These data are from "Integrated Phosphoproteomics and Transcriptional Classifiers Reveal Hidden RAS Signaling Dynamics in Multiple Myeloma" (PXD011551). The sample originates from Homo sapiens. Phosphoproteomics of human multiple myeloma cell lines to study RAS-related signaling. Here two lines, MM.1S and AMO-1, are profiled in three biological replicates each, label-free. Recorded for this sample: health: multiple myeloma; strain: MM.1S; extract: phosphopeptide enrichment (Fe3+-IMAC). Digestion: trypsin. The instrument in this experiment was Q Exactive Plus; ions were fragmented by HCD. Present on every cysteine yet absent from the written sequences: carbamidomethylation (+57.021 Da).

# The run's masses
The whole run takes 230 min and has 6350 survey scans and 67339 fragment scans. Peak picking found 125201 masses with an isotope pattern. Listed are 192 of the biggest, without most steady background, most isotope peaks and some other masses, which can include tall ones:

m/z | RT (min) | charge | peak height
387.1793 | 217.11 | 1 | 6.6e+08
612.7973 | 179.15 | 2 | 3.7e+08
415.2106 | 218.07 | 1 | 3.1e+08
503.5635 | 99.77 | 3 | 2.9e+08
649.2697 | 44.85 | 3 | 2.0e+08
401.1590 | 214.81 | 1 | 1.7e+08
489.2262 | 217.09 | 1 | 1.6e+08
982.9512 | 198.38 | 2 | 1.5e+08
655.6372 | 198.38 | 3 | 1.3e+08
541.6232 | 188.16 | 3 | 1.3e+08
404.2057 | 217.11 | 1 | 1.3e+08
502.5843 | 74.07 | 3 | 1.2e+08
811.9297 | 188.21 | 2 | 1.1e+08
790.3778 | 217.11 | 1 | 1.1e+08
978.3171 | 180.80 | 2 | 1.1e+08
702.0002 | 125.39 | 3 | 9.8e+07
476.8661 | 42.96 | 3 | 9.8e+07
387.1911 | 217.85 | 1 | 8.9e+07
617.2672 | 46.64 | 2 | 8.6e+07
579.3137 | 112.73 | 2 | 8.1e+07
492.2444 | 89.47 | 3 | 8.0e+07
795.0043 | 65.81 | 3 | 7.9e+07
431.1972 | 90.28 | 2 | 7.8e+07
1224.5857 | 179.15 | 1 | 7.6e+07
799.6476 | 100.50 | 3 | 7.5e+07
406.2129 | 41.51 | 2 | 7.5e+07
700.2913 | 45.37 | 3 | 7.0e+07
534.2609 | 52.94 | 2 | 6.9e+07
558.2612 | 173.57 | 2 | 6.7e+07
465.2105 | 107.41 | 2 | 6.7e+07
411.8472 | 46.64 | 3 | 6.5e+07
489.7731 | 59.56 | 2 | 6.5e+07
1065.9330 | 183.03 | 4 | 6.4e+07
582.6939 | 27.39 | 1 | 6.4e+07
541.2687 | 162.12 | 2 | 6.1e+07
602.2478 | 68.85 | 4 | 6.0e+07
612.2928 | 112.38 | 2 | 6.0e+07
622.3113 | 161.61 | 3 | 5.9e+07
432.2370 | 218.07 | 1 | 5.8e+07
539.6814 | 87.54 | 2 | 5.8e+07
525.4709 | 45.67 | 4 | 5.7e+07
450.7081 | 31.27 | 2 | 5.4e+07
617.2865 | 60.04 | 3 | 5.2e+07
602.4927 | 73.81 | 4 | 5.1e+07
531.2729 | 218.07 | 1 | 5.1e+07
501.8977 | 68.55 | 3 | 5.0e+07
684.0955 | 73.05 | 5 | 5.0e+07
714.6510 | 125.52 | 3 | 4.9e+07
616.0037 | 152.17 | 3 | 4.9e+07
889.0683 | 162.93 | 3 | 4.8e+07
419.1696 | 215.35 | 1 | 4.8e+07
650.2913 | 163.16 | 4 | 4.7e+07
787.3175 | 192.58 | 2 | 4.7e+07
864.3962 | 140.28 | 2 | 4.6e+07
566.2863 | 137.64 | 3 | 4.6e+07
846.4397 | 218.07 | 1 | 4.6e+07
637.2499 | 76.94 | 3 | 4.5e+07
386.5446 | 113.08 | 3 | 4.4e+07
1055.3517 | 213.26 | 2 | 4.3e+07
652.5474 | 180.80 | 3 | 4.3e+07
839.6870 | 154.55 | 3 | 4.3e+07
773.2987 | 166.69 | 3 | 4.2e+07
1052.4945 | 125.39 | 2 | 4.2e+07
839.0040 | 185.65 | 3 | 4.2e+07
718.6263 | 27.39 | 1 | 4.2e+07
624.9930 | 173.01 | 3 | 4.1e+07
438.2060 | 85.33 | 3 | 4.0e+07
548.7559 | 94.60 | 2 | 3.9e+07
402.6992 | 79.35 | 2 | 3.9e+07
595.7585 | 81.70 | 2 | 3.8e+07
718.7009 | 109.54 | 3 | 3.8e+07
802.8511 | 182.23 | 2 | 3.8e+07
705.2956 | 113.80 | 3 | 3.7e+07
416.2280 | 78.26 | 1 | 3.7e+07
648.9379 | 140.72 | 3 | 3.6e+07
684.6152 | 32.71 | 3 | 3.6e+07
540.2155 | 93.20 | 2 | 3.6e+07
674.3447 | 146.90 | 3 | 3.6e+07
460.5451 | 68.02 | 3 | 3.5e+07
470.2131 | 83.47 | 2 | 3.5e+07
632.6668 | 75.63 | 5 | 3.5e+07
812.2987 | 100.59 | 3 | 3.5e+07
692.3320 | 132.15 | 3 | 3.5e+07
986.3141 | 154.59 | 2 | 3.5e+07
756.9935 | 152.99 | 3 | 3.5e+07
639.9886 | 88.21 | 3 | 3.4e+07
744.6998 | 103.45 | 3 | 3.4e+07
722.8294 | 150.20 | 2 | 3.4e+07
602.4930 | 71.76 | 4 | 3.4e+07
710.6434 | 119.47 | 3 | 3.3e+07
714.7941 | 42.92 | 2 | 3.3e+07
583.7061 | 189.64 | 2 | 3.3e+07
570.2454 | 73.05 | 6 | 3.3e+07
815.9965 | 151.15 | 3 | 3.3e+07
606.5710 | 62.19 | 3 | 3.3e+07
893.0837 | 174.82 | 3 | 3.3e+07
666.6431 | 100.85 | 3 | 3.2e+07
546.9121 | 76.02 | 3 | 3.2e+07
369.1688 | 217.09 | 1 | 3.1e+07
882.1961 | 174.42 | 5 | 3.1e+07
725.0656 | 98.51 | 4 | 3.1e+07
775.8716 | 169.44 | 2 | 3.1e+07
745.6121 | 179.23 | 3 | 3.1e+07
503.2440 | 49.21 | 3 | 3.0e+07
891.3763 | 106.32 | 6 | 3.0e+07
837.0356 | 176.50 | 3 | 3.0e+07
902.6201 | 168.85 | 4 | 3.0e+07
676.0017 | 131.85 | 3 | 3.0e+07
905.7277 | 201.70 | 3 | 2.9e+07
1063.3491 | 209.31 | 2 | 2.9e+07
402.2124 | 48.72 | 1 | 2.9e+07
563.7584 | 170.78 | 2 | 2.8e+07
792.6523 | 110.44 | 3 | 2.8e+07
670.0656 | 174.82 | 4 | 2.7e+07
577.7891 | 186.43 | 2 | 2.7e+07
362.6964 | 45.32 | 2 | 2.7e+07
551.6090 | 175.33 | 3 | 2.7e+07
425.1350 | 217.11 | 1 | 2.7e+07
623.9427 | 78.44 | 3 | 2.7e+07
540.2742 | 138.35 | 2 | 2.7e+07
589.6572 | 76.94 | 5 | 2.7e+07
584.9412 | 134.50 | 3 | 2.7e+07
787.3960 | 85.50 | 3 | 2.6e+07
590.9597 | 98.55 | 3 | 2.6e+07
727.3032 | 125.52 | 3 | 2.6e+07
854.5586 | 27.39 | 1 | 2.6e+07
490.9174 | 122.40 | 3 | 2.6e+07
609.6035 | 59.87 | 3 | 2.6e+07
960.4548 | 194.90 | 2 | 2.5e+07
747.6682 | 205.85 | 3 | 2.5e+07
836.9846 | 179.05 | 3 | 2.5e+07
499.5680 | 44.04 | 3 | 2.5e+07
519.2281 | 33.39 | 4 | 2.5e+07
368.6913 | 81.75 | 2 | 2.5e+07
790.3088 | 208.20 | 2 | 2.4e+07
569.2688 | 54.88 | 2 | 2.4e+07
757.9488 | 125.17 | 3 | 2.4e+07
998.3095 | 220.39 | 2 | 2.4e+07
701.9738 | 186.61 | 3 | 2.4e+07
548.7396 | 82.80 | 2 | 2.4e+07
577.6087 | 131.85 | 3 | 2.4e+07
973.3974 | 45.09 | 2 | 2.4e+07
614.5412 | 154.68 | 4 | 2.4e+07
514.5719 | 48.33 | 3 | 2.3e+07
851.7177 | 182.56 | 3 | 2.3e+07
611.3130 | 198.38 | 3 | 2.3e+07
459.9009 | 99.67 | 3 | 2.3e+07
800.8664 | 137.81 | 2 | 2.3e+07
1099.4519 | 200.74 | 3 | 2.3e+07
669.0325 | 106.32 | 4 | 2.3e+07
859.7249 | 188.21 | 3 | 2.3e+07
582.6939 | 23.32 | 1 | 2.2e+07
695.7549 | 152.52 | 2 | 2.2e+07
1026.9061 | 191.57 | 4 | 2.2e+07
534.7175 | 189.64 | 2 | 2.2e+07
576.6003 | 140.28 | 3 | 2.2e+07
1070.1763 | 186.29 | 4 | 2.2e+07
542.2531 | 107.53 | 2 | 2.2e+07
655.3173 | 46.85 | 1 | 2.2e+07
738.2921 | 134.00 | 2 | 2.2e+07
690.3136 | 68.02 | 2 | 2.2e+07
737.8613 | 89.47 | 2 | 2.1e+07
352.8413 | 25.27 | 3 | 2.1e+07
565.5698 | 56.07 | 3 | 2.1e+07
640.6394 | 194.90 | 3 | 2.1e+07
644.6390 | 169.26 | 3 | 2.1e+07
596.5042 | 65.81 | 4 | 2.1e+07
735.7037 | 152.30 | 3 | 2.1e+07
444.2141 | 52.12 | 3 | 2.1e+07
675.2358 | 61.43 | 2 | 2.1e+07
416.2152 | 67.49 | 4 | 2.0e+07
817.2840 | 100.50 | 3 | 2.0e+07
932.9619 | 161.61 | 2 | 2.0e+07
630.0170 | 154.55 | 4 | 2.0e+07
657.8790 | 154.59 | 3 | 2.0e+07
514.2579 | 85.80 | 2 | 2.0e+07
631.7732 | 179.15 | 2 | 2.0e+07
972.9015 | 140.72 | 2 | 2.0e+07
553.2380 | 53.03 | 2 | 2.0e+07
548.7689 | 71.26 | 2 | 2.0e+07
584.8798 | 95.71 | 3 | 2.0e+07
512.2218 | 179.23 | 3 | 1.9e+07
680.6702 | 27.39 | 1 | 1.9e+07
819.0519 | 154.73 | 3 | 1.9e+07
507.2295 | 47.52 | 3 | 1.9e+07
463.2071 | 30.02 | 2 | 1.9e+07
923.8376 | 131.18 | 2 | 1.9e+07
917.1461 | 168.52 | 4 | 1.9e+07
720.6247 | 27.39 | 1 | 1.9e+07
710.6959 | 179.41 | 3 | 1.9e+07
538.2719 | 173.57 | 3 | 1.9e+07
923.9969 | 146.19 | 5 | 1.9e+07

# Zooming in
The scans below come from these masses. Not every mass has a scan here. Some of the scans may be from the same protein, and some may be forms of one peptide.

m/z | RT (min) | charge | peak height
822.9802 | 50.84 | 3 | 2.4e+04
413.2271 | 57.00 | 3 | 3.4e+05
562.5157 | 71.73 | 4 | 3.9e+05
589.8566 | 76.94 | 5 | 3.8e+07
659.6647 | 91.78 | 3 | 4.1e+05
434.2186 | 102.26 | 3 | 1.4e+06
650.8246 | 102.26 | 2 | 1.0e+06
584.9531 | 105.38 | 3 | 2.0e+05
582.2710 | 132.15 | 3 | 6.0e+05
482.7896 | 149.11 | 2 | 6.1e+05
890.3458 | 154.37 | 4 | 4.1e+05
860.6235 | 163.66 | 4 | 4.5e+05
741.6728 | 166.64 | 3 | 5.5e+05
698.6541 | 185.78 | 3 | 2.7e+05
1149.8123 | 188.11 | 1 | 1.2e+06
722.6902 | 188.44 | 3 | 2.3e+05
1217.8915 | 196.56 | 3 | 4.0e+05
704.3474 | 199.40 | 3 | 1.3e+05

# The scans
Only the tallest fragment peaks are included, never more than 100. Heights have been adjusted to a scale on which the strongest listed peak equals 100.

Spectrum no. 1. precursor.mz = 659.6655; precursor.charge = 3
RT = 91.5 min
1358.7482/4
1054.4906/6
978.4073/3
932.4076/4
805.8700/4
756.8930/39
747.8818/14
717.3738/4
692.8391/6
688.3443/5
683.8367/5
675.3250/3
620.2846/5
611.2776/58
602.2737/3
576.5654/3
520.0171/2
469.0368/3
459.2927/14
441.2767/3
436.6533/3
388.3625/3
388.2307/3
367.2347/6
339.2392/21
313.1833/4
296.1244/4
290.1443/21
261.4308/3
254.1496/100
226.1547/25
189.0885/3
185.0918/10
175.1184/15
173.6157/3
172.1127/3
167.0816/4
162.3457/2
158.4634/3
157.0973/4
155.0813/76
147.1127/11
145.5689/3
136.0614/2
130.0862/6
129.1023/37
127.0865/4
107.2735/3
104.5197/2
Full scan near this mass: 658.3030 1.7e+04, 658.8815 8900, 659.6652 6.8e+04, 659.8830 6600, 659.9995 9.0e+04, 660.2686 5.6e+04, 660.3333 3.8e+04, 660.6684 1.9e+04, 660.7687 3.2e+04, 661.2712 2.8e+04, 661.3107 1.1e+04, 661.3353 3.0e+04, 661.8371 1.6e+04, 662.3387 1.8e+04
Peak assignments:
m/z 127.0865: a2
m/z 129.1023: y1-H2O
m/z 130.0862: y1-NH3
m/z 147.1127: y1
m/z 155.0813: b2
m/z 157.0973: GV internal
m/z 167.0816: PS-H2O internal
m/z 185.0918: PS internal
m/z 226.1547: a3
m/z 254.1496: b3
m/z 339.2392: a4
m/z 367.2347: b4
m/z 441.2767: y4-H2O
m/z 459.2927: y4
m/z 756.8930: y15-H3PO4^2
Proposed peptide: PGVIPSESNGLSRGS(ph)PSKK
Match confidence: 70%
Other possibilities: PGVIPS(ph)ESNGLSRGSPSKK [10%]; PGVIPSESNGLS(ph)RGSPSKK [5%]

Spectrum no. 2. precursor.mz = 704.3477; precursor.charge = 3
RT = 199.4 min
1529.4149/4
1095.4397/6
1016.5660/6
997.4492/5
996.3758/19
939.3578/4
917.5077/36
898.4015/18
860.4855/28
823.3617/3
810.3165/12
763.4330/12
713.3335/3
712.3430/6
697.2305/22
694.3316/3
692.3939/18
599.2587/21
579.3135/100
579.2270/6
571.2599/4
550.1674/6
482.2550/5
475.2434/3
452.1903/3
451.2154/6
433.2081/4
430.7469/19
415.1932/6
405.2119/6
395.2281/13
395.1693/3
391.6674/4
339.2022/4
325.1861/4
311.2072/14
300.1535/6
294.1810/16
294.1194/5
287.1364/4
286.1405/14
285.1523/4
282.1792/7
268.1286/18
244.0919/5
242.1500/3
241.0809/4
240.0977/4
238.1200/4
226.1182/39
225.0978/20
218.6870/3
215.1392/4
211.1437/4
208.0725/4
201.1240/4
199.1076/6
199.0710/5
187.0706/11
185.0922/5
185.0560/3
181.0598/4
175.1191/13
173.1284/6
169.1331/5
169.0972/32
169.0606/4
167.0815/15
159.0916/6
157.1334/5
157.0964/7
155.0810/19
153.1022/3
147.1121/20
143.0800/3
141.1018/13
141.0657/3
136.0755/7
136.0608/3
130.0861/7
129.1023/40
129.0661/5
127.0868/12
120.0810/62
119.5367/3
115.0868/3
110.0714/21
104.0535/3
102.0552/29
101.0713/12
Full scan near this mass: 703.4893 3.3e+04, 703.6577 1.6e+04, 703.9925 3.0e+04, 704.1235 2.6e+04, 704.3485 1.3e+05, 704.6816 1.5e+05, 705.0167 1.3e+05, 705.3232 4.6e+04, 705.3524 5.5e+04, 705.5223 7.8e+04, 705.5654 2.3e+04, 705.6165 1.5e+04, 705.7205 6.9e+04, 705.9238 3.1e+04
Peak assignments:
m/z 102.0552: Imm-E
m/z 110.0714: Imm-H
m/z 120.0810: Imm-F
m/z 127.0868: GP-CO internal
m/z 129.1023: y1-H2O
m/z 130.0861: y1-NH3
m/z 141.1018: PA-CO internal
m/z 147.1121: y1
m/z 155.0810: GP internal
m/z 157.0964: GV internal
m/z 167.0815: PS-H2O internal
m/z 169.0606: EG-H2O internal
m/z 169.0972: PA internal
m/z 185.0922: PS internal
m/z 187.0706: EG internal
m/z 211.1437: LP internal
m/z 225.0978: b2
m/z 226.1182: GPA internal
m/z 268.1286: EGV-H2O internal
m/z 282.1792: PAL internal
m/z 286.1405: EGV internal
m/z 294.1194: b3-H3PO4
m/z 294.1810: y2
m/z 300.1535: IEG internal
m/z 325.1861: VGPA internal
m/z 339.2022: GPAL internal
m/z 395.1693: b4-H3PO4
m/z 395.2281: y3
m/z 430.7469: y8^2
m/z 433.2081: PSTF internal
m/z 452.1903: b5-H3PO4
m/z 482.2550: y4
m/z 550.1674: b5
m/z 579.3135: y5
m/z 599.2587: b6-H3PO4
m/z 692.3939: y6
m/z 697.2305: b6
m/z 712.3430: b7-H3PO4
m/z 763.4330: y7
m/z 810.3165: b7
m/z 860.4855: y8
m/z 898.4015: b9-H3PO4
m/z 917.5077: y9
m/z 939.3578: b8
m/z 996.3758: b9
m/z 1016.5660: y10
m/z 1095.4397: b10
Proposed peptide: SHS(ph)TGFIEGVVGPALPSTFK
Match confidence: 90%
Other possibilities: SHST(ph)GFIEGVVGPALPSTFK [10%]

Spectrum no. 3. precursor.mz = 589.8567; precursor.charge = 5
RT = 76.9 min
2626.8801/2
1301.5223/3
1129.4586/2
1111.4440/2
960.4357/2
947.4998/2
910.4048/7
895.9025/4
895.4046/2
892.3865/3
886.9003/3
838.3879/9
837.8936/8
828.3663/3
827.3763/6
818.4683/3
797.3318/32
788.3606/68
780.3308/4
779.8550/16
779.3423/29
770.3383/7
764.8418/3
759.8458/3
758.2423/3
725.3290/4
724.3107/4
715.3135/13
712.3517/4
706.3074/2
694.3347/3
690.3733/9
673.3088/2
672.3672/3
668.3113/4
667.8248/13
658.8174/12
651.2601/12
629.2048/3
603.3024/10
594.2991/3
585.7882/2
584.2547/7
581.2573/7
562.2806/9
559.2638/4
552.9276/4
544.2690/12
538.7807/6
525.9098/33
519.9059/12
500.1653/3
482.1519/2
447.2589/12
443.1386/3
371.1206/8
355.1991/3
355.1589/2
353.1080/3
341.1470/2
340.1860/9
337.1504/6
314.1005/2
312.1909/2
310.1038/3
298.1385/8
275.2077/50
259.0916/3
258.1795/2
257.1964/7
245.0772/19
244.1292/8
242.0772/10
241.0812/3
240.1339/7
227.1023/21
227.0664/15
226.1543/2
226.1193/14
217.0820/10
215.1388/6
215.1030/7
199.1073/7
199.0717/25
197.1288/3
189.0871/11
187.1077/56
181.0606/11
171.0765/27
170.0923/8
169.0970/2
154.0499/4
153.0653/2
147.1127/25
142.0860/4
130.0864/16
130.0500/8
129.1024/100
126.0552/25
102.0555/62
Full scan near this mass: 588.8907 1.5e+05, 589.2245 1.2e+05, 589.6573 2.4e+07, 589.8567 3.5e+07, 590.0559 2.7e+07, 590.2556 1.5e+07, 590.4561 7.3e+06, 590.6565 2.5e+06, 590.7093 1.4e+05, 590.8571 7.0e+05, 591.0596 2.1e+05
Peak assignments:
m/z 102.0555: a1
m/z 129.1024: y1-H2O
m/z 130.0864: y1-NH3
m/z 147.1127: y1
m/z 217.0820: a2
m/z 226.1543: y2-H2O
m/z 227.0664: b2-H2O
m/z 245.0772: b2
m/z 603.3024: y5
m/z 706.3074: y12^2
m/z 779.8550: y13^2
Proposed peptide: EDWPS(ph)RLQM(ox)FFANNHDQEFDPPK as its M+1 isotope
Match confidence: 60%

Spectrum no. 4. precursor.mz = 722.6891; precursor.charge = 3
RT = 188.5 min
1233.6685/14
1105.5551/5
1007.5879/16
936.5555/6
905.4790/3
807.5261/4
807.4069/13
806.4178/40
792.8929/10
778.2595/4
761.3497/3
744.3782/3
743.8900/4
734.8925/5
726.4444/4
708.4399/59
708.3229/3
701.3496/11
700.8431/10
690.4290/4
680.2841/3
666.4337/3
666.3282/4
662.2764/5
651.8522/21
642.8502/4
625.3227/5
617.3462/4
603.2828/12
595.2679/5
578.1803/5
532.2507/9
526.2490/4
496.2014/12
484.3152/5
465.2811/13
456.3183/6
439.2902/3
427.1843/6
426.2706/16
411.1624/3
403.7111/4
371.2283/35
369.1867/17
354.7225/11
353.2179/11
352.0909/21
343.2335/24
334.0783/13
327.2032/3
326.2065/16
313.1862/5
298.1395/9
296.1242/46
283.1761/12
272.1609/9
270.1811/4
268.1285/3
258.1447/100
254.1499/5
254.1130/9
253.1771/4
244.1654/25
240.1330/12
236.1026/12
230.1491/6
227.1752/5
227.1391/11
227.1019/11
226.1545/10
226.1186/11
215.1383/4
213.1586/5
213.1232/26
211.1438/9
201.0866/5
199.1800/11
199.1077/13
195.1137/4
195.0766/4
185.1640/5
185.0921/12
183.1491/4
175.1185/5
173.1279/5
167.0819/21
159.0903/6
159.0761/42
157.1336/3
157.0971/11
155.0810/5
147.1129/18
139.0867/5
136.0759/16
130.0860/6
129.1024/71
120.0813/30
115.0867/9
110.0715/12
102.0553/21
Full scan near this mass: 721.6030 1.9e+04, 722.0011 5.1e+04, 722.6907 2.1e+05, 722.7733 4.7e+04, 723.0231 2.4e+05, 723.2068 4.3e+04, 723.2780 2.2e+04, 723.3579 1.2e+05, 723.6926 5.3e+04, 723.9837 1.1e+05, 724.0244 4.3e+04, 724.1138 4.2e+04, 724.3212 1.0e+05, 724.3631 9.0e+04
Peak assignments:
m/z 102.0553: Imm-E
m/z 129.1024: y1-H2O
m/z 130.0860: y1-NH3
m/z 147.1129: y1
m/z 155.0810: PG internal
m/z 157.0971: y3-H3PO4^2
m/z 159.0761: b2
m/z 167.0819: PS-H2O internal
m/z 183.1491: LP-CO internal
m/z 185.0921: PS internal
m/z 185.1640: VL-CO internal
m/z 199.1077: PE-CO internal
m/z 199.1800: LL-CO internal
m/z 201.0866: EA internal
m/z 211.1438: LP internal
m/z 213.1586: VL internal
m/z 226.1545: y2-H2O
m/z 227.1019: PE internal
m/z 227.1391: y2-NH3
m/z 227.1752: LL internal
m/z 230.1491: a3
m/z 240.1330: b3-H2O
m/z 244.1654: y2
m/z 254.1130: y4-NH3^2
m/z 254.1499: VPG internal
m/z 258.1447: b3
m/z 270.1811: GVL internal
m/z 283.1761: PGK internal
m/z 298.1395: PEA internal
m/z 313.1862: y3-H3PO4
m/z 334.0783: PSS(ph)-H2O internal
m/z 343.2335: a4
m/z 352.0909: PSS(ph) internal
m/z 353.2179: b4-H2O
m/z 354.7225: y7-H3PO4^2
m/z 371.2283: b4
m/z 403.7111: y7^2
m/z 411.1624: y3
m/z 426.2706: y4-H3PO4
m/z 427.1843: PEAE internal
m/z 456.3183: a5
m/z 484.3152: b5
m/z 526.2490: PEAEV internal
m/z 617.3462: y12-H3PO4^2
m/z 666.3282: y12^2
m/z 700.8431: y13-H3PO4^2
m/z 701.3496: y13-H3PO4^2 M+1
m/z 708.4399: y7-H3PO4
m/z 792.8929: y15-H3PO4^2
m/z 806.4178: y7
m/z 905.4790: y8
m/z 936.5555: y9-H3PO4
m/z 1007.5879: y10-H3PO4
m/z 1105.5551: y10
m/z 1233.6685: y12-H3PO4
Proposed peptide: TGVLLPSS(ph)PEAEVPGKLS(ph)PK
Match confidence: 95%

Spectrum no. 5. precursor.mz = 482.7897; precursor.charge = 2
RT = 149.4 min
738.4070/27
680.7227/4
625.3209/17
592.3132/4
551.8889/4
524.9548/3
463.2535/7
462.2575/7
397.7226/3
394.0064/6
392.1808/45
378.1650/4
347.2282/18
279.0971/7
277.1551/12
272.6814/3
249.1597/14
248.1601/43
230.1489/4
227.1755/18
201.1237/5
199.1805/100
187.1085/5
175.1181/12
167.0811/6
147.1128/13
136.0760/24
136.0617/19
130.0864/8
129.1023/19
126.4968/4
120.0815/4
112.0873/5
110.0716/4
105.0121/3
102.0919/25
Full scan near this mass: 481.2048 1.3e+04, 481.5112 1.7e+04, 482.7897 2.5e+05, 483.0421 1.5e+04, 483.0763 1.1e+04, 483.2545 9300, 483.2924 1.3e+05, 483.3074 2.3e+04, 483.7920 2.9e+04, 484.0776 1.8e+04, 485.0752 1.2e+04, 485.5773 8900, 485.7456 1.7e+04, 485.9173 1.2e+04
Peak assignments: -
Proposed peptide: unassigned

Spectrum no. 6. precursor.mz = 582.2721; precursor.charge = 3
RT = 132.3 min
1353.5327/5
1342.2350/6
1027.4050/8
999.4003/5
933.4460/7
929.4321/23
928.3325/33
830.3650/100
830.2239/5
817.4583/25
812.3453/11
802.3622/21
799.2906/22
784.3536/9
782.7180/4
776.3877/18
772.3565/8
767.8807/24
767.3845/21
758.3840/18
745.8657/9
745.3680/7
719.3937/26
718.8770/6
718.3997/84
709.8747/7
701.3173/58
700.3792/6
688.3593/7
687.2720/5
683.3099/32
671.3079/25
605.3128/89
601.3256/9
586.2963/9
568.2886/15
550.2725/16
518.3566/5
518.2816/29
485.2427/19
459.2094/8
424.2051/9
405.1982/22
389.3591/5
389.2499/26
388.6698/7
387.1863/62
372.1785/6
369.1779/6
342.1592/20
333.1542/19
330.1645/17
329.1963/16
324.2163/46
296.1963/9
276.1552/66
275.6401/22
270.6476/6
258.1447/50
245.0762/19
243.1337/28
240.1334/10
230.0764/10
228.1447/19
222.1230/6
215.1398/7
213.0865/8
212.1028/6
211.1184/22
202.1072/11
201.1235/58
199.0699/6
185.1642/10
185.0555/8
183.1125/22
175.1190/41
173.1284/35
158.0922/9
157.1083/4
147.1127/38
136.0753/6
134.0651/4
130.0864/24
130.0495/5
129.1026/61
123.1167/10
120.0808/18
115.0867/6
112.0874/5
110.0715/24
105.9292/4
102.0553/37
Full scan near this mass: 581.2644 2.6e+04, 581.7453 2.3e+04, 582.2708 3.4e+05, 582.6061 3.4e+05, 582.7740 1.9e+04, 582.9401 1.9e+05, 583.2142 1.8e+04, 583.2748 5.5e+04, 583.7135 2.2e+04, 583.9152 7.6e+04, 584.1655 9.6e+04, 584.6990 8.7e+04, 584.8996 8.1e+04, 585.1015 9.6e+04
Peak assignments:
m/z 102.0553: Imm-E
m/z 112.0874: Imm-R-NH3
m/z 129.1026: y1-H2O
m/z 130.0864: y1-NH3
m/z 147.1127: y1
m/z 173.1284: LS-CO internal
m/z 183.1125: LS-H2O internal
m/z 201.1235: LS internal
m/z 211.1184: b2-NH3
m/z 215.1398: LE-CO internal
m/z 228.1447: b2
m/z 243.1337: LE internal
m/z 245.0762: DE internal
m/z 258.1447: y2-H2O
m/z 276.1552: y2
m/z 329.1963: b3
m/z 330.1645: SLE internal
m/z 372.1785: LEE internal
m/z 387.1863: y3-H2O
m/z 405.1982: y3
m/z 459.2094: SLEE internal
m/z 485.2427: b5-H3PO4
m/z 518.2816: y4
m/z 586.2963: b6-H3PO4
m/z 605.3128: y5
m/z 700.3792: y6-H2O
m/z 701.3173: b7-H3PO4
m/z 718.3997: y6
m/z 799.2906: b7
m/z 817.4583: y7
m/z 830.3650: b8-H3PO4
m/z 928.3325: b8
m/z 929.4321: b9-H3PO4
m/z 1027.4050: b9
Proposed peptide: ARTS(ph)STDEVLSLEEK
Match confidence: 45%
Other possibilities: ARTSS(ph)TDEVLSLEEK [35%]; ARTSST(ph)DEVLSLEEK [10%]; ART(ph)SSTDEVLSLEEK [5%]

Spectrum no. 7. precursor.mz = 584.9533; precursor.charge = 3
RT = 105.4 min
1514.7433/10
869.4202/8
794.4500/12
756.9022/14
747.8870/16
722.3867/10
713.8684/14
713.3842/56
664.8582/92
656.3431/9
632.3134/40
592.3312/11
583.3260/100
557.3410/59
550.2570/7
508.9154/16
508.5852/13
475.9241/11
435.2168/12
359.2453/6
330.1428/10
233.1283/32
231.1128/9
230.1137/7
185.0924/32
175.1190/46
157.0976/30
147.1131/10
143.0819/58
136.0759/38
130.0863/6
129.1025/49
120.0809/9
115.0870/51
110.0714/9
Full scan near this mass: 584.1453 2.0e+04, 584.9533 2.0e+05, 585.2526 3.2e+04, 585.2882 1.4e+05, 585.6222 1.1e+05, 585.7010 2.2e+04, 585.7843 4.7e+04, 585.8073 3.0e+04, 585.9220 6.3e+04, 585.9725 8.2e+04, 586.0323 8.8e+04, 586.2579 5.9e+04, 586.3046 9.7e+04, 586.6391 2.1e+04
Peak assignments:
m/z 115.0870: a2
m/z 136.0759: Imm-Y
m/z 143.0819: b2
m/z 157.0976: SP-CO internal
m/z 175.1190: y1
m/z 185.0924: SP internal
m/z 230.1137: b3
m/z 508.5852: y13^3
m/z 508.9154: y13^3 M+1
m/z 557.3410: y5
m/z 583.3260: y11-H3PO4^2
m/z 632.3134: y11^2
m/z 664.8582: y12-H3PO4^2
m/z 713.3842: y13-H3PO4^2
m/z 756.9022: y14-H3PO4^2
m/z 794.4500: y8-H3PO4
Proposed peptide: AASPYSQRPAS(ph)PTAIR
Match confidence: 99%

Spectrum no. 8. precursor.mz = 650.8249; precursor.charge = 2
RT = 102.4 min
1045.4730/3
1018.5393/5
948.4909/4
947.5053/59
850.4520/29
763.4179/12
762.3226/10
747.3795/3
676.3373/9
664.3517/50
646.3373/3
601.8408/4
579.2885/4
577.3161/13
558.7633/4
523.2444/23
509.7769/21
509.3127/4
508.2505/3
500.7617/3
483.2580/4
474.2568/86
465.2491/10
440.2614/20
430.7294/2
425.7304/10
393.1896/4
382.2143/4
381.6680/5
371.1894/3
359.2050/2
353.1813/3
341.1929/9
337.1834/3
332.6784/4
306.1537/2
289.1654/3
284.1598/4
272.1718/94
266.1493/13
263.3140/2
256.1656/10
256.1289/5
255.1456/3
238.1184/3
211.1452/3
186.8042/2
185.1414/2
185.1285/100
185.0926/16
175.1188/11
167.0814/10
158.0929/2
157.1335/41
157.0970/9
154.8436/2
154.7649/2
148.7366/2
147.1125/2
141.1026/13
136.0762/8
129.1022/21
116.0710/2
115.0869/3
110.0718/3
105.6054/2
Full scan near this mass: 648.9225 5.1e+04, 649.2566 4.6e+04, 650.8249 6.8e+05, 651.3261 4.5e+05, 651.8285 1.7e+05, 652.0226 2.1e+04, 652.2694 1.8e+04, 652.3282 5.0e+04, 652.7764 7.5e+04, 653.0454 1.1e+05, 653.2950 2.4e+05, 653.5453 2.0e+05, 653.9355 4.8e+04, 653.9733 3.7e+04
Peak assignments:
m/z 110.0718: Imm-H
m/z 157.0970: PS-CO internal
m/z 157.1335: a2
m/z 158.0929: y1-NH3
m/z 167.0814: PS-H2O internal
m/z 175.1188: y1
m/z 185.0926: PS internal
m/z 185.1285: b2
m/z 238.1184: APS-H2O internal
m/z 255.1456: y2-NH3
m/z 256.1289: APS internal
m/z 256.1656: b3
m/z 266.1493: PSV-H2O internal
m/z 272.1718: y2
m/z 284.1598: PSV internal
m/z 332.6784: y6-H3PO4^2
m/z 341.1929: y3-H3PO4
m/z 371.1894: PSVS internal
m/z 381.6680: y6^2
m/z 425.7304: y8-H3PO4^2
m/z 440.2614: y4-H3PO4
m/z 474.2568: y9-H3PO4^2
m/z 508.2505: PSVSH internal
m/z 509.7769: y10-H3PO4^2
m/z 523.2444: y9^2
m/z 558.7633: y10^2
m/z 577.3161: y5-H3PO4
m/z 601.8408: prec-H3PO4^2
m/z 664.3517: y6-H3PO4
m/z 762.3226: y6
m/z 850.4520: y8-H3PO4
m/z 947.5053: y9-H3PO4
m/z 1018.5393: y10-H3PO4
m/z 1045.4730: y9
Proposed peptide: LAAPSVSHVS(ph)PR
Match confidence: 95%

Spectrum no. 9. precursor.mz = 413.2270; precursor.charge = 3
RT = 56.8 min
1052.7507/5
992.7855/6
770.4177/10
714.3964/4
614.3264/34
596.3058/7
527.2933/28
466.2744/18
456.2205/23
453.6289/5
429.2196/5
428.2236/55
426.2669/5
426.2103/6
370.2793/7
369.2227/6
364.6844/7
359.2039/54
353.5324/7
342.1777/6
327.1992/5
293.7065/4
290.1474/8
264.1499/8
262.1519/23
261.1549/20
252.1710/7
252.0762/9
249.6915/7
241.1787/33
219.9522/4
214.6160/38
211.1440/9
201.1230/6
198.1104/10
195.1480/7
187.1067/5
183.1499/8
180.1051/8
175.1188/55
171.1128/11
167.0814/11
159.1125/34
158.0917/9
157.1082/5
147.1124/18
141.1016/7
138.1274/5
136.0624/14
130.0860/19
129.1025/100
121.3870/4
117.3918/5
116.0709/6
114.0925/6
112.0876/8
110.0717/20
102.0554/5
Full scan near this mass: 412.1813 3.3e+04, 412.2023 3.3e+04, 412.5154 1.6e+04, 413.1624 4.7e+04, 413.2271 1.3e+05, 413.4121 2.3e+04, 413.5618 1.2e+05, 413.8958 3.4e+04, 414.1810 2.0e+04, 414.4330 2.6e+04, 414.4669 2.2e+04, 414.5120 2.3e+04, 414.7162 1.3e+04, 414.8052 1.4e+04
Peak assignments:
m/z 112.0876: Imm-R-NH3
m/z 129.1025: b2^2
m/z 157.1082: y1-H2O
m/z 158.0917: y1-NH3
m/z 159.1125: VS-CO internal
m/z 171.1128: LG internal
m/z 175.1188: y1
m/z 180.1051: y3^2
m/z 187.1067: VS internal
m/z 214.6160: y4-H3PO4^2
m/z 262.1519: y2
m/z 264.1499: y5-H3PO4^2
m/z 342.1777: y3-NH3
m/z 359.2039: y3
m/z 370.2793: b3
m/z 428.2236: y4-H3PO4
m/z 527.2933: y5-H3PO4
m/z 614.3264: y6-H3PO4
m/z 770.4177: y8-H3PO4
Proposed peptide: KKLGVSVS(ph)PSR
Match confidence: 99%

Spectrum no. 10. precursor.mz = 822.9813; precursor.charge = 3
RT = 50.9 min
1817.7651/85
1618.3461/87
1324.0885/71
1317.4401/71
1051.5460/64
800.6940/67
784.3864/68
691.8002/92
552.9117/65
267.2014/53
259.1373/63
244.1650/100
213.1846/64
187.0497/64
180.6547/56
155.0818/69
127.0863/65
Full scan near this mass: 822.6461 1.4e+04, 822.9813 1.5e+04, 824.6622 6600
Peak assignments: -
Proposed peptide: no reliable match

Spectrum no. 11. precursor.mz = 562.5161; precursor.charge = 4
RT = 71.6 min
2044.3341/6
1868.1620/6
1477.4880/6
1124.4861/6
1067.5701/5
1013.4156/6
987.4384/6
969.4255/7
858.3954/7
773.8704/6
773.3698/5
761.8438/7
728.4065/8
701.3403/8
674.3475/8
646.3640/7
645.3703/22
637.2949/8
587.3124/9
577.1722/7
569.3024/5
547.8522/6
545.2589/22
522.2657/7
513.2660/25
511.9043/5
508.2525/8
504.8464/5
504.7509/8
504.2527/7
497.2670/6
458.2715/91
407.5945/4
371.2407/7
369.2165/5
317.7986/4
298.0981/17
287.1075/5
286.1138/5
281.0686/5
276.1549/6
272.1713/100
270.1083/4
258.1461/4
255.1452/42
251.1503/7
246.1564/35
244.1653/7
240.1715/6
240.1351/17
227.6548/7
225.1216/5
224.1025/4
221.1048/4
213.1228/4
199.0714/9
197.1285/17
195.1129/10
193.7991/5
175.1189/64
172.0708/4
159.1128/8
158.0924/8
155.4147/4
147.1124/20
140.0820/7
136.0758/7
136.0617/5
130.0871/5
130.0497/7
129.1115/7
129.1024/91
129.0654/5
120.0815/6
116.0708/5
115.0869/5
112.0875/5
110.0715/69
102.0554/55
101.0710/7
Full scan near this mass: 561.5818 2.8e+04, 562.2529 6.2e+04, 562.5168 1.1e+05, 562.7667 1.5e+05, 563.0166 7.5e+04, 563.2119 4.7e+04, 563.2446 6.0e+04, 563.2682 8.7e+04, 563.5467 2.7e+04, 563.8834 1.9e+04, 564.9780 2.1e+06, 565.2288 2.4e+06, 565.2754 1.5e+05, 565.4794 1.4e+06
Peak assignments:
m/z 101.0710: Imm-Q
m/z 102.0554: Imm-E
m/z 110.0715: Imm-H
m/z 112.0875: Imm-R-NH3
m/z 129.1024: b2^2
m/z 158.0924: y1-NH3
m/z 172.0708: NG internal
m/z 175.1189: y1
m/z 197.1285: VP internal
m/z 240.1351: KE-H2O internal
m/z 240.1715: b2-NH3
m/z 251.1503: LH internal
m/z 255.1452: y2-NH3
m/z 258.1461: KE internal
m/z 272.1713: y2
m/z 286.1138: NGN internal
m/z 369.2165: b3-NH3
m/z 371.2407: y3
m/z 458.2715: y4
m/z 569.3024: y5-H2O
m/z 587.3124: y5
m/z 674.3475: y6
m/z 761.8438: y14-H3PO4^2
m/z 858.3954: y8-H3PO4
m/z 987.4384: y9-H3PO4
m/z 1124.4861: y10-H3PO4
Proposed peptide: KKEIQNGNLHES(ph)DSESVPR
Match confidence: 90%
Other possibilities: KKEIQNGNLHESDS(ph)ESVPR [5%]

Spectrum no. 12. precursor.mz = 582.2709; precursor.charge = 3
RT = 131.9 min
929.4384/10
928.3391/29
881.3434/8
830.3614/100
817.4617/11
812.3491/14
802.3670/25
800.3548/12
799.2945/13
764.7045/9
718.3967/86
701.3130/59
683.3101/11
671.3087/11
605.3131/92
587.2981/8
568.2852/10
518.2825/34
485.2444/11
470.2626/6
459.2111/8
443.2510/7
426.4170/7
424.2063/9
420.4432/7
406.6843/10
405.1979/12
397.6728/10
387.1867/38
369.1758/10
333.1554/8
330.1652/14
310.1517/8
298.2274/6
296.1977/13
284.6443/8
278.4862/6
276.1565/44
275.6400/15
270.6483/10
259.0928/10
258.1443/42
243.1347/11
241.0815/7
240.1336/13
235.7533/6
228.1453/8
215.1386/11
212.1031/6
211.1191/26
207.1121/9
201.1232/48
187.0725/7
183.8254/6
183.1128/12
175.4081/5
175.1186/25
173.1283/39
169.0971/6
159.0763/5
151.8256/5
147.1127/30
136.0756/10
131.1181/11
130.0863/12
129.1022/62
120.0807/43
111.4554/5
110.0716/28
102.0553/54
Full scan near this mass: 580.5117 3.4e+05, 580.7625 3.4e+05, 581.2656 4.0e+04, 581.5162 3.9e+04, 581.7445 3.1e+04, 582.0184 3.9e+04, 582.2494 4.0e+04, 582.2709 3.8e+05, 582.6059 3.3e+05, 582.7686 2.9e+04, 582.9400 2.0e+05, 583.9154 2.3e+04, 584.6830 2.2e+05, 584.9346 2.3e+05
Peak assignments:
m/z 102.0553: Imm-E
m/z 129.1022: y1-H2O
m/z 130.0863: y1-NH3
m/z 147.1127: y1
m/z 173.1283: LS-CO internal
m/z 183.1128: LS-H2O internal
m/z 201.1232: LS internal
m/z 211.1191: b2-NH3
m/z 215.1386: LE-CO internal
m/z 228.1453: b2
m/z 241.0815: EE-H2O internal
m/z 243.1347: LE internal
m/z 258.1443: y2-H2O
m/z 259.0928: EE internal
m/z 276.1565: y2
m/z 330.1652: SLE internal
m/z 387.1867: y3-H2O
m/z 405.1979: y3
m/z 443.2510: LSLE internal
m/z 459.2111: SLEE internal
m/z 485.2444: b5-H3PO4
m/z 518.2825: y4
m/z 587.2981: y5-H2O
m/z 605.3131: y5
m/z 718.3967: y6
m/z 799.2945: b7
m/z 817.4617: y7
m/z 830.3614: b8-H3PO4
m/z 928.3391: b8
m/z 929.4384: b9-H3PO4
Proposed peptide: ARTSS(ph)TDEVLSLEEK
Match confidence: 35%
Other possibilities: ARTS(ph)STDEVLSLEEK [35%]; ART(ph)SSTDEVLSLEEK [15%]; ARTSST(ph)DEVLSLEEK [10%]

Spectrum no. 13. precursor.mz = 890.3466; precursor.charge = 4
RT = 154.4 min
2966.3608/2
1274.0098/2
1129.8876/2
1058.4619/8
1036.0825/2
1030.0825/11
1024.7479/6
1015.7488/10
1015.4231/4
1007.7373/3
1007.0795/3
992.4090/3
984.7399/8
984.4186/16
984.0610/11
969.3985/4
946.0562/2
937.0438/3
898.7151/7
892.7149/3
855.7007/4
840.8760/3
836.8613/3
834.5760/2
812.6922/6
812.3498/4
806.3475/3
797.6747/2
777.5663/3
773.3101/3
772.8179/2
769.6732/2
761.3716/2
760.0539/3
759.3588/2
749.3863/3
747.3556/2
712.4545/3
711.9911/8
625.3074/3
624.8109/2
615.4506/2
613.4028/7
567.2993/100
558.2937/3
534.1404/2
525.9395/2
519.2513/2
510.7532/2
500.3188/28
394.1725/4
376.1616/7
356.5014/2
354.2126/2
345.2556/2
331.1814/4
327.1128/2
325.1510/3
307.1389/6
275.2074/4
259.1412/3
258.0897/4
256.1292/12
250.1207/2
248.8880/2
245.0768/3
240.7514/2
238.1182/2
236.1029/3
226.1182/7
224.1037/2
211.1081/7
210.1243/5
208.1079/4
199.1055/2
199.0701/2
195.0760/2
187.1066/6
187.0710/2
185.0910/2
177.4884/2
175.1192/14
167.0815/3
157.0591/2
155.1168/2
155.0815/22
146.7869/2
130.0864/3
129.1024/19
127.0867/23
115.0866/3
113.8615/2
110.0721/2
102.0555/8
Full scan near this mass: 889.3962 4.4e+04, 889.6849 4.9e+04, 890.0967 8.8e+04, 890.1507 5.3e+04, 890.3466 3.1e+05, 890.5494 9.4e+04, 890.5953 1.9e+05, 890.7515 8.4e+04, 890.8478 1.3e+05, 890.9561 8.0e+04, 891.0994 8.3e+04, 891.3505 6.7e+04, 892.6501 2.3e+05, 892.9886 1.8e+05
Peak assignments:
m/z 102.0555: Imm-E
m/z 127.0867: a2
m/z 155.0815: b2
m/z 175.1192: y1
m/z 238.1182: b3-H2O
m/z 256.1292: b3
m/z 259.1412: y2-NH3
m/z 325.1510: b4-H3PO4
m/z 510.7532: y9^2
m/z 558.2937: y10-H2O^2
m/z 567.2993: y10^2
m/z 624.8109: y11^2
m/z 625.3074: y11^2 M+1
m/z 749.3863: y7
Proposed peptide: GPTS(ph)S(ph)PCEEEGDEGEEDRTSDLRDEASSVTR as its M+1 isotope
Match confidence: 35%
Other possibilities: GPTSS(ph)PCEEEGDEGEEDRTS(ph)DLRDEASSVTR as its M+1 isotope [20%]; GPTSS(ph)PCEEEGDEGEEDRT(ph)SDLRDEASSVTR as its M+1 isotope [15%]; GPTS(ph)SPCEEEGDEGEEDRTS(ph)DLRDEASSVTR as its M+1 isotope [5%]

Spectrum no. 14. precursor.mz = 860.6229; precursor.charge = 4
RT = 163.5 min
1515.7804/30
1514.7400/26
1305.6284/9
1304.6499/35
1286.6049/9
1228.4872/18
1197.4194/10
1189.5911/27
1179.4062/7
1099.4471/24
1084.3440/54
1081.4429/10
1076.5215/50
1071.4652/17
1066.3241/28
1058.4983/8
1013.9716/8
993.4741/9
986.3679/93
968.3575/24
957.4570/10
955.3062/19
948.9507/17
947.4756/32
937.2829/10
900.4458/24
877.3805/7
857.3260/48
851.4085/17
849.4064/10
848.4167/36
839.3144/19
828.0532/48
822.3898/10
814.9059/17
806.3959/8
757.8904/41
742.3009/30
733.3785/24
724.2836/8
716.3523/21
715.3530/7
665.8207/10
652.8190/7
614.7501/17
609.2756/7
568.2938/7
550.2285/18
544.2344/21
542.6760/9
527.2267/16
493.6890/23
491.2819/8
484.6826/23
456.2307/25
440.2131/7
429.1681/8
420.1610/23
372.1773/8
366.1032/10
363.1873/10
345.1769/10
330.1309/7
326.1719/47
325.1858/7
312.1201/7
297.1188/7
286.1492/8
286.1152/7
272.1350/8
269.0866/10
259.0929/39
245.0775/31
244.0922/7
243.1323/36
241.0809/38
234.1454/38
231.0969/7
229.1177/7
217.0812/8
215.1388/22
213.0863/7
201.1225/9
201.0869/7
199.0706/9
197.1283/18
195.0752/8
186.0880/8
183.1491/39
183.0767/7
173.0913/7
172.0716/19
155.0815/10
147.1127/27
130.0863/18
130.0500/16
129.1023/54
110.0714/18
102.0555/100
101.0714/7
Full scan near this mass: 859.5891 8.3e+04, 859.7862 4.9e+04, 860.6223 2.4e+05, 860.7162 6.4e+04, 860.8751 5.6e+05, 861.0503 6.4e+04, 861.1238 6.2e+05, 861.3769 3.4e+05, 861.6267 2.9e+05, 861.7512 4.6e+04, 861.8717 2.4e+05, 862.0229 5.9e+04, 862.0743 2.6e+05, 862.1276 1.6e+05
Peak assignments:
m/z 101.0714: Imm-Q
m/z 102.0555: a1
m/z 129.1023: y1-H2O
m/z 130.0863: y1-NH3
m/z 147.1127: y1
m/z 172.0716: NG internal
m/z 173.0913: y3-H2O^2
m/z 183.0767: EA-H2O internal
m/z 186.0880: AN internal
m/z 199.0706: ES-H2O internal
m/z 201.0869: EA internal
m/z 201.1225: ID-CO internal
m/z 215.1388: EL-CO internal
m/z 217.0812: ES internal
m/z 229.1177: ID internal
m/z 231.0969: EE-CO internal
m/z 234.1454: y2
m/z 241.0809: EE-H2O internal
m/z 243.1323: EL internal
m/z 244.0922: DQ internal
m/z 245.0775: ED internal
m/z 259.0929: EE internal
m/z 286.1152: NGN internal
m/z 286.1492: b2
m/z 312.1201: EEA-H2O internal
m/z 325.1858: NPI internal
m/z 326.1719: PID internal
m/z 330.1309: EEA internal
m/z 345.1769: y3-H2O
m/z 363.1873: y3
m/z 372.1773: ELE internal
m/z 429.1681: b7-H3PO4^2
m/z 440.2131: NPID internal
m/z 491.2819: y4
m/z 493.6890: b8-H3PO4^2
m/z 542.6760: b8^2
m/z 544.2344: b4
m/z 550.2285: b9-H3PO4^2
m/z 568.2938: PIDIE internal
m/z 614.7501: b10-H3PO4^2
m/z 652.8190: y11^2
m/z 716.3523: y6-NH3
m/z 733.3785: y6
m/z 742.3009: b6-H3PO4
m/z 757.8904: y13^2
m/z 806.3959: y14-NH3^2
m/z 814.9059: y14^2
m/z 848.4167: y7
m/z 857.3260: b7-H3PO4
m/z 900.4458: y16^2
m/z 937.2829: b7-H2O
m/z 947.4756: y8
m/z 948.9507: y17-NH3^2
m/z 955.3062: b7
m/z 957.4570: y17^2
m/z 986.3679: b8-H3PO4
m/z 1058.4983: y9-H2O
m/z 1066.3241: b8-H2O
m/z 1076.5215: y9
m/z 1084.3440: b8
m/z 1099.4471: b9-H3PO4
m/z 1179.4062: b9-H2O
m/z 1189.5911: y10
m/z 1197.4194: b9
m/z 1228.4872: b10-H3PO4
m/z 1286.6049: y11-H2O
m/z 1304.6499: y11
m/z 1514.7400: y13
Proposed peptide: EREES(ph)EDELEEANGNNPIDIEVDQNKESK
Match confidence: 99%

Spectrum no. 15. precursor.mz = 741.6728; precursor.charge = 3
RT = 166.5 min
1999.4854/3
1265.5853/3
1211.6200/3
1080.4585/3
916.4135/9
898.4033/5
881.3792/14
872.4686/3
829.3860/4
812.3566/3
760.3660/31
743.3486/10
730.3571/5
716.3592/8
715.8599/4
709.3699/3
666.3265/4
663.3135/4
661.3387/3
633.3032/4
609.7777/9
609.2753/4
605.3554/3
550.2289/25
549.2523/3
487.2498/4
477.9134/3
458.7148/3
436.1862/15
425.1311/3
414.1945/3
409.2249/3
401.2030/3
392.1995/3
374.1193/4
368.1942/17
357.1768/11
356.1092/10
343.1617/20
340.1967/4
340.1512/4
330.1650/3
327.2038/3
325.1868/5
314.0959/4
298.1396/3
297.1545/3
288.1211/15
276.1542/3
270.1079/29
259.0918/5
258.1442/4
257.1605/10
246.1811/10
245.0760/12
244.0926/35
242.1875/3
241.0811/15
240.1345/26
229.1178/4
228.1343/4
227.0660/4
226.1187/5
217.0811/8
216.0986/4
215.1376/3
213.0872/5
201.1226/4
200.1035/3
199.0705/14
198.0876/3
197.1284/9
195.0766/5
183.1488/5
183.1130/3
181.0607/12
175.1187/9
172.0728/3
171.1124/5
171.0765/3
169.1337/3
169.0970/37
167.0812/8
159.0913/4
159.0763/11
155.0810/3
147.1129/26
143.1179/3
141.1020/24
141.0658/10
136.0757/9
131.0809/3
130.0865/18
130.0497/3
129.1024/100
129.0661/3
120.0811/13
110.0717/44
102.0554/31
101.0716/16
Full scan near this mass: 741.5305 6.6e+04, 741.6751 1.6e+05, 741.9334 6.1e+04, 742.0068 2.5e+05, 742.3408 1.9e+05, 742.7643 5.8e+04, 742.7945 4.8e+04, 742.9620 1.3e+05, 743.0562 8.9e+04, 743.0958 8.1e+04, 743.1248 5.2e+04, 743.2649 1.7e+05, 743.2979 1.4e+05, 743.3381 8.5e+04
Peak assignments:
m/z 101.0716: Imm-Q
m/z 102.0554: Imm-E
m/z 129.1024: y1-H2O
m/z 130.0865: y1-NH3
m/z 131.0809: a2
m/z 141.0658: b2-H2O
m/z 147.1129: y1
m/z 159.0763: b2
m/z 240.1345: PAA internal
m/z 258.1442: y2-H2O
m/z 270.1079: b3-H2O
m/z 276.1542: y2
m/z 288.1211: b3
m/z 325.1868: PIN internal
m/z 327.2038: QVV internal
m/z 330.1650: SEI internal
m/z 343.1617: DQV internal
m/z 357.1768: IDQ internal
m/z 368.1942: PAAQ internal
m/z 401.2030: b4
m/z 436.1862: y3
m/z 458.7148: y8-H3PO4^2
m/z 550.2289: y4
m/z 663.3135: y5
m/z 760.3660: y6
m/z 829.3860: y7-H3PO4
m/z 916.4135: y8-H3PO4
Proposed peptide: ASEIDQVVPAAQSS(ph)PINCEK
Match confidence: 80%
Other possibilities: ASEIDQVVPAAQS(ph)SPINCEK [20%]

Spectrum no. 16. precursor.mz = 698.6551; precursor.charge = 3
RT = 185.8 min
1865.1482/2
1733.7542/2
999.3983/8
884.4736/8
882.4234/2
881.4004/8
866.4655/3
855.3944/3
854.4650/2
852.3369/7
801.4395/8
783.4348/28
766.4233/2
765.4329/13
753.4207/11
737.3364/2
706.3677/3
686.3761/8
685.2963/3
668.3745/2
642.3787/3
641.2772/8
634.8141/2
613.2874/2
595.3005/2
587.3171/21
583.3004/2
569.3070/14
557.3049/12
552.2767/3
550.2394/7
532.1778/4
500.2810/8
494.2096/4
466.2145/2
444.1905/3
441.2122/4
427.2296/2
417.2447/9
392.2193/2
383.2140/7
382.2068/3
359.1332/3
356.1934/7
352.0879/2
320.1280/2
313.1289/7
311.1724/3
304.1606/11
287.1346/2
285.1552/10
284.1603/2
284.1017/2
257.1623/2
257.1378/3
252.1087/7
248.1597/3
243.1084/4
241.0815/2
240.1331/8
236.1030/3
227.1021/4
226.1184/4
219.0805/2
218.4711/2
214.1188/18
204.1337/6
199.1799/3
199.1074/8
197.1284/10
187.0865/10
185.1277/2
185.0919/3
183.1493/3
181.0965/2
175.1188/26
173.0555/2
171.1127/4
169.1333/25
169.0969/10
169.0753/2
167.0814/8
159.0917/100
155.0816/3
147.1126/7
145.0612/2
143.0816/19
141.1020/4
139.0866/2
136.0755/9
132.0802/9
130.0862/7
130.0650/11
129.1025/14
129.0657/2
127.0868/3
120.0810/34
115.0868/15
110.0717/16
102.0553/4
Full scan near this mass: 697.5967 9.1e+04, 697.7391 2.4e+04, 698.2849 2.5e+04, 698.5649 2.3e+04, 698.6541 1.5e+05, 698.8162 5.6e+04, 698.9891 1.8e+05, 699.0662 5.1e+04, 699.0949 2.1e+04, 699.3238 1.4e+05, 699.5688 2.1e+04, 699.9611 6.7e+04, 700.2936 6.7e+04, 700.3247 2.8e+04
Peak assignments:
m/z 102.0553: Imm-E
m/z 110.0717: Imm-H
m/z 120.0810: Imm-F
m/z 145.0612: a2
m/z 159.0917: Imm-W
m/z 169.1333: PV-CO internal
m/z 171.1127: TP-CO internal
m/z 173.0555: b2
m/z 175.1188: y1
m/z 181.0965: TP-H2O internal
m/z 197.1284: PV internal
m/z 199.1074: TP internal
m/z 243.1084: NQ internal
m/z 252.1087: NH internal
m/z 284.1603: PVS internal
m/z 287.1346: y2-NH3
m/z 304.1606: y2
m/z 359.1332: b3
m/z 392.2193: y7-H3PO4^2
m/z 417.2447: y3
m/z 441.2122: y7^2
m/z 494.2096: NQNH internal
m/z 500.2810: y4-H3PO4
m/z 587.3171: y5-H3PO4
m/z 613.2874: y10-NH3^2
m/z 685.2963: y5
m/z 686.3761: y6-H3PO4
m/z 783.4348: y7-H3PO4
m/z 852.3369: b7
m/z 881.4004: y7
m/z 884.4736: y8-H3PO4
m/z 999.3983: b8
Proposed peptide: DGWNQNHFITPVST(ph)LER
Match confidence: 80%
Other possibilities: DGWNQNHFITPVS(ph)TLER [20%]

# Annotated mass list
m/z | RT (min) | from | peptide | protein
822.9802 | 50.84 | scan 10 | unknown | -
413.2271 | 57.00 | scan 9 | KKLGVSVS(ph)PSR | ZC3H18
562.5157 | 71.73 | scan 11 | KKEIQNGNLHES(ph)DSESVPR (site uncertain) | KTN1
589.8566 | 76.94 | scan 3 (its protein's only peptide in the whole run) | EDWPS(ph)RLQM(ox)FFANNHDQEFDPPK as its M+1 isotope (uncertain) | DNMT3A, if the peptide is right (rests on one peptide)
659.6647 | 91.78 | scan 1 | PGVIPSESNGLSRGS(ph)PSKK (site uncertain) | USP1
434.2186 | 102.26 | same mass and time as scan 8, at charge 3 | LAAPSVSHVS(ph)PR | ATRIP
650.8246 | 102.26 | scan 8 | LAAPSVSHVS(ph)PR | ATRIP
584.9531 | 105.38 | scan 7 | AASPYSQRPAS(ph)PTAIR | PKP4
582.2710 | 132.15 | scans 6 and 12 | ARTS(ph)STDEVLSLEEK (site uncertain) | TCF3
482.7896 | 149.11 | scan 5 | unknown | -
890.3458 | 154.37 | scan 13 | GPTS(ph)S(ph)PCEEEGDEGEEDRTSDLRDEASSVTR as its M+1 isotope (only a guess) | ZC3H18, if the peptide is right
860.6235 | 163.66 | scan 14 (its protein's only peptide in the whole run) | EREES(ph)EDELEEANGNNPIDIEVDQNKESK | RCOR1 (rests on one peptide)
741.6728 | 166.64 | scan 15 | ASEIDQVVPAAQSS(ph)PINCEK (site uncertain) | USP1
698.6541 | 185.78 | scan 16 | DGWNQNHFITPVST(ph)LER (site uncertain) | PKP4
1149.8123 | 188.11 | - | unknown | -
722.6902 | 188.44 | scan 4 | TGVLLPSS(ph)PEAEVPGKLS(ph)PK | NUAK1
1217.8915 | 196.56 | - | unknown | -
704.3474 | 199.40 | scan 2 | SHS(ph)TGFIEGVVGPALPSTFK (site uncertain) | NUAK1

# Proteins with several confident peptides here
- Scans 1 and 15: 2 peptides of Ubiquitin carboxyl-terminal hydrolase 1 (USP1, O94782). These scans cover residues 2-20 and 54-73 of its 785 residues.
- Scans 2 and 4: 2 peptides of NUAK family SNF1-like kinase 1 (NUAK1, O60285). These scans cover residues 411-430 and 438-457 of its 661 residues.
- Scans 7 and 16: 2 peptides of Plakophilin-4 (PKP4, Q99569). These scans cover residues 271-286 and 1004-1020 of its 1192 residues.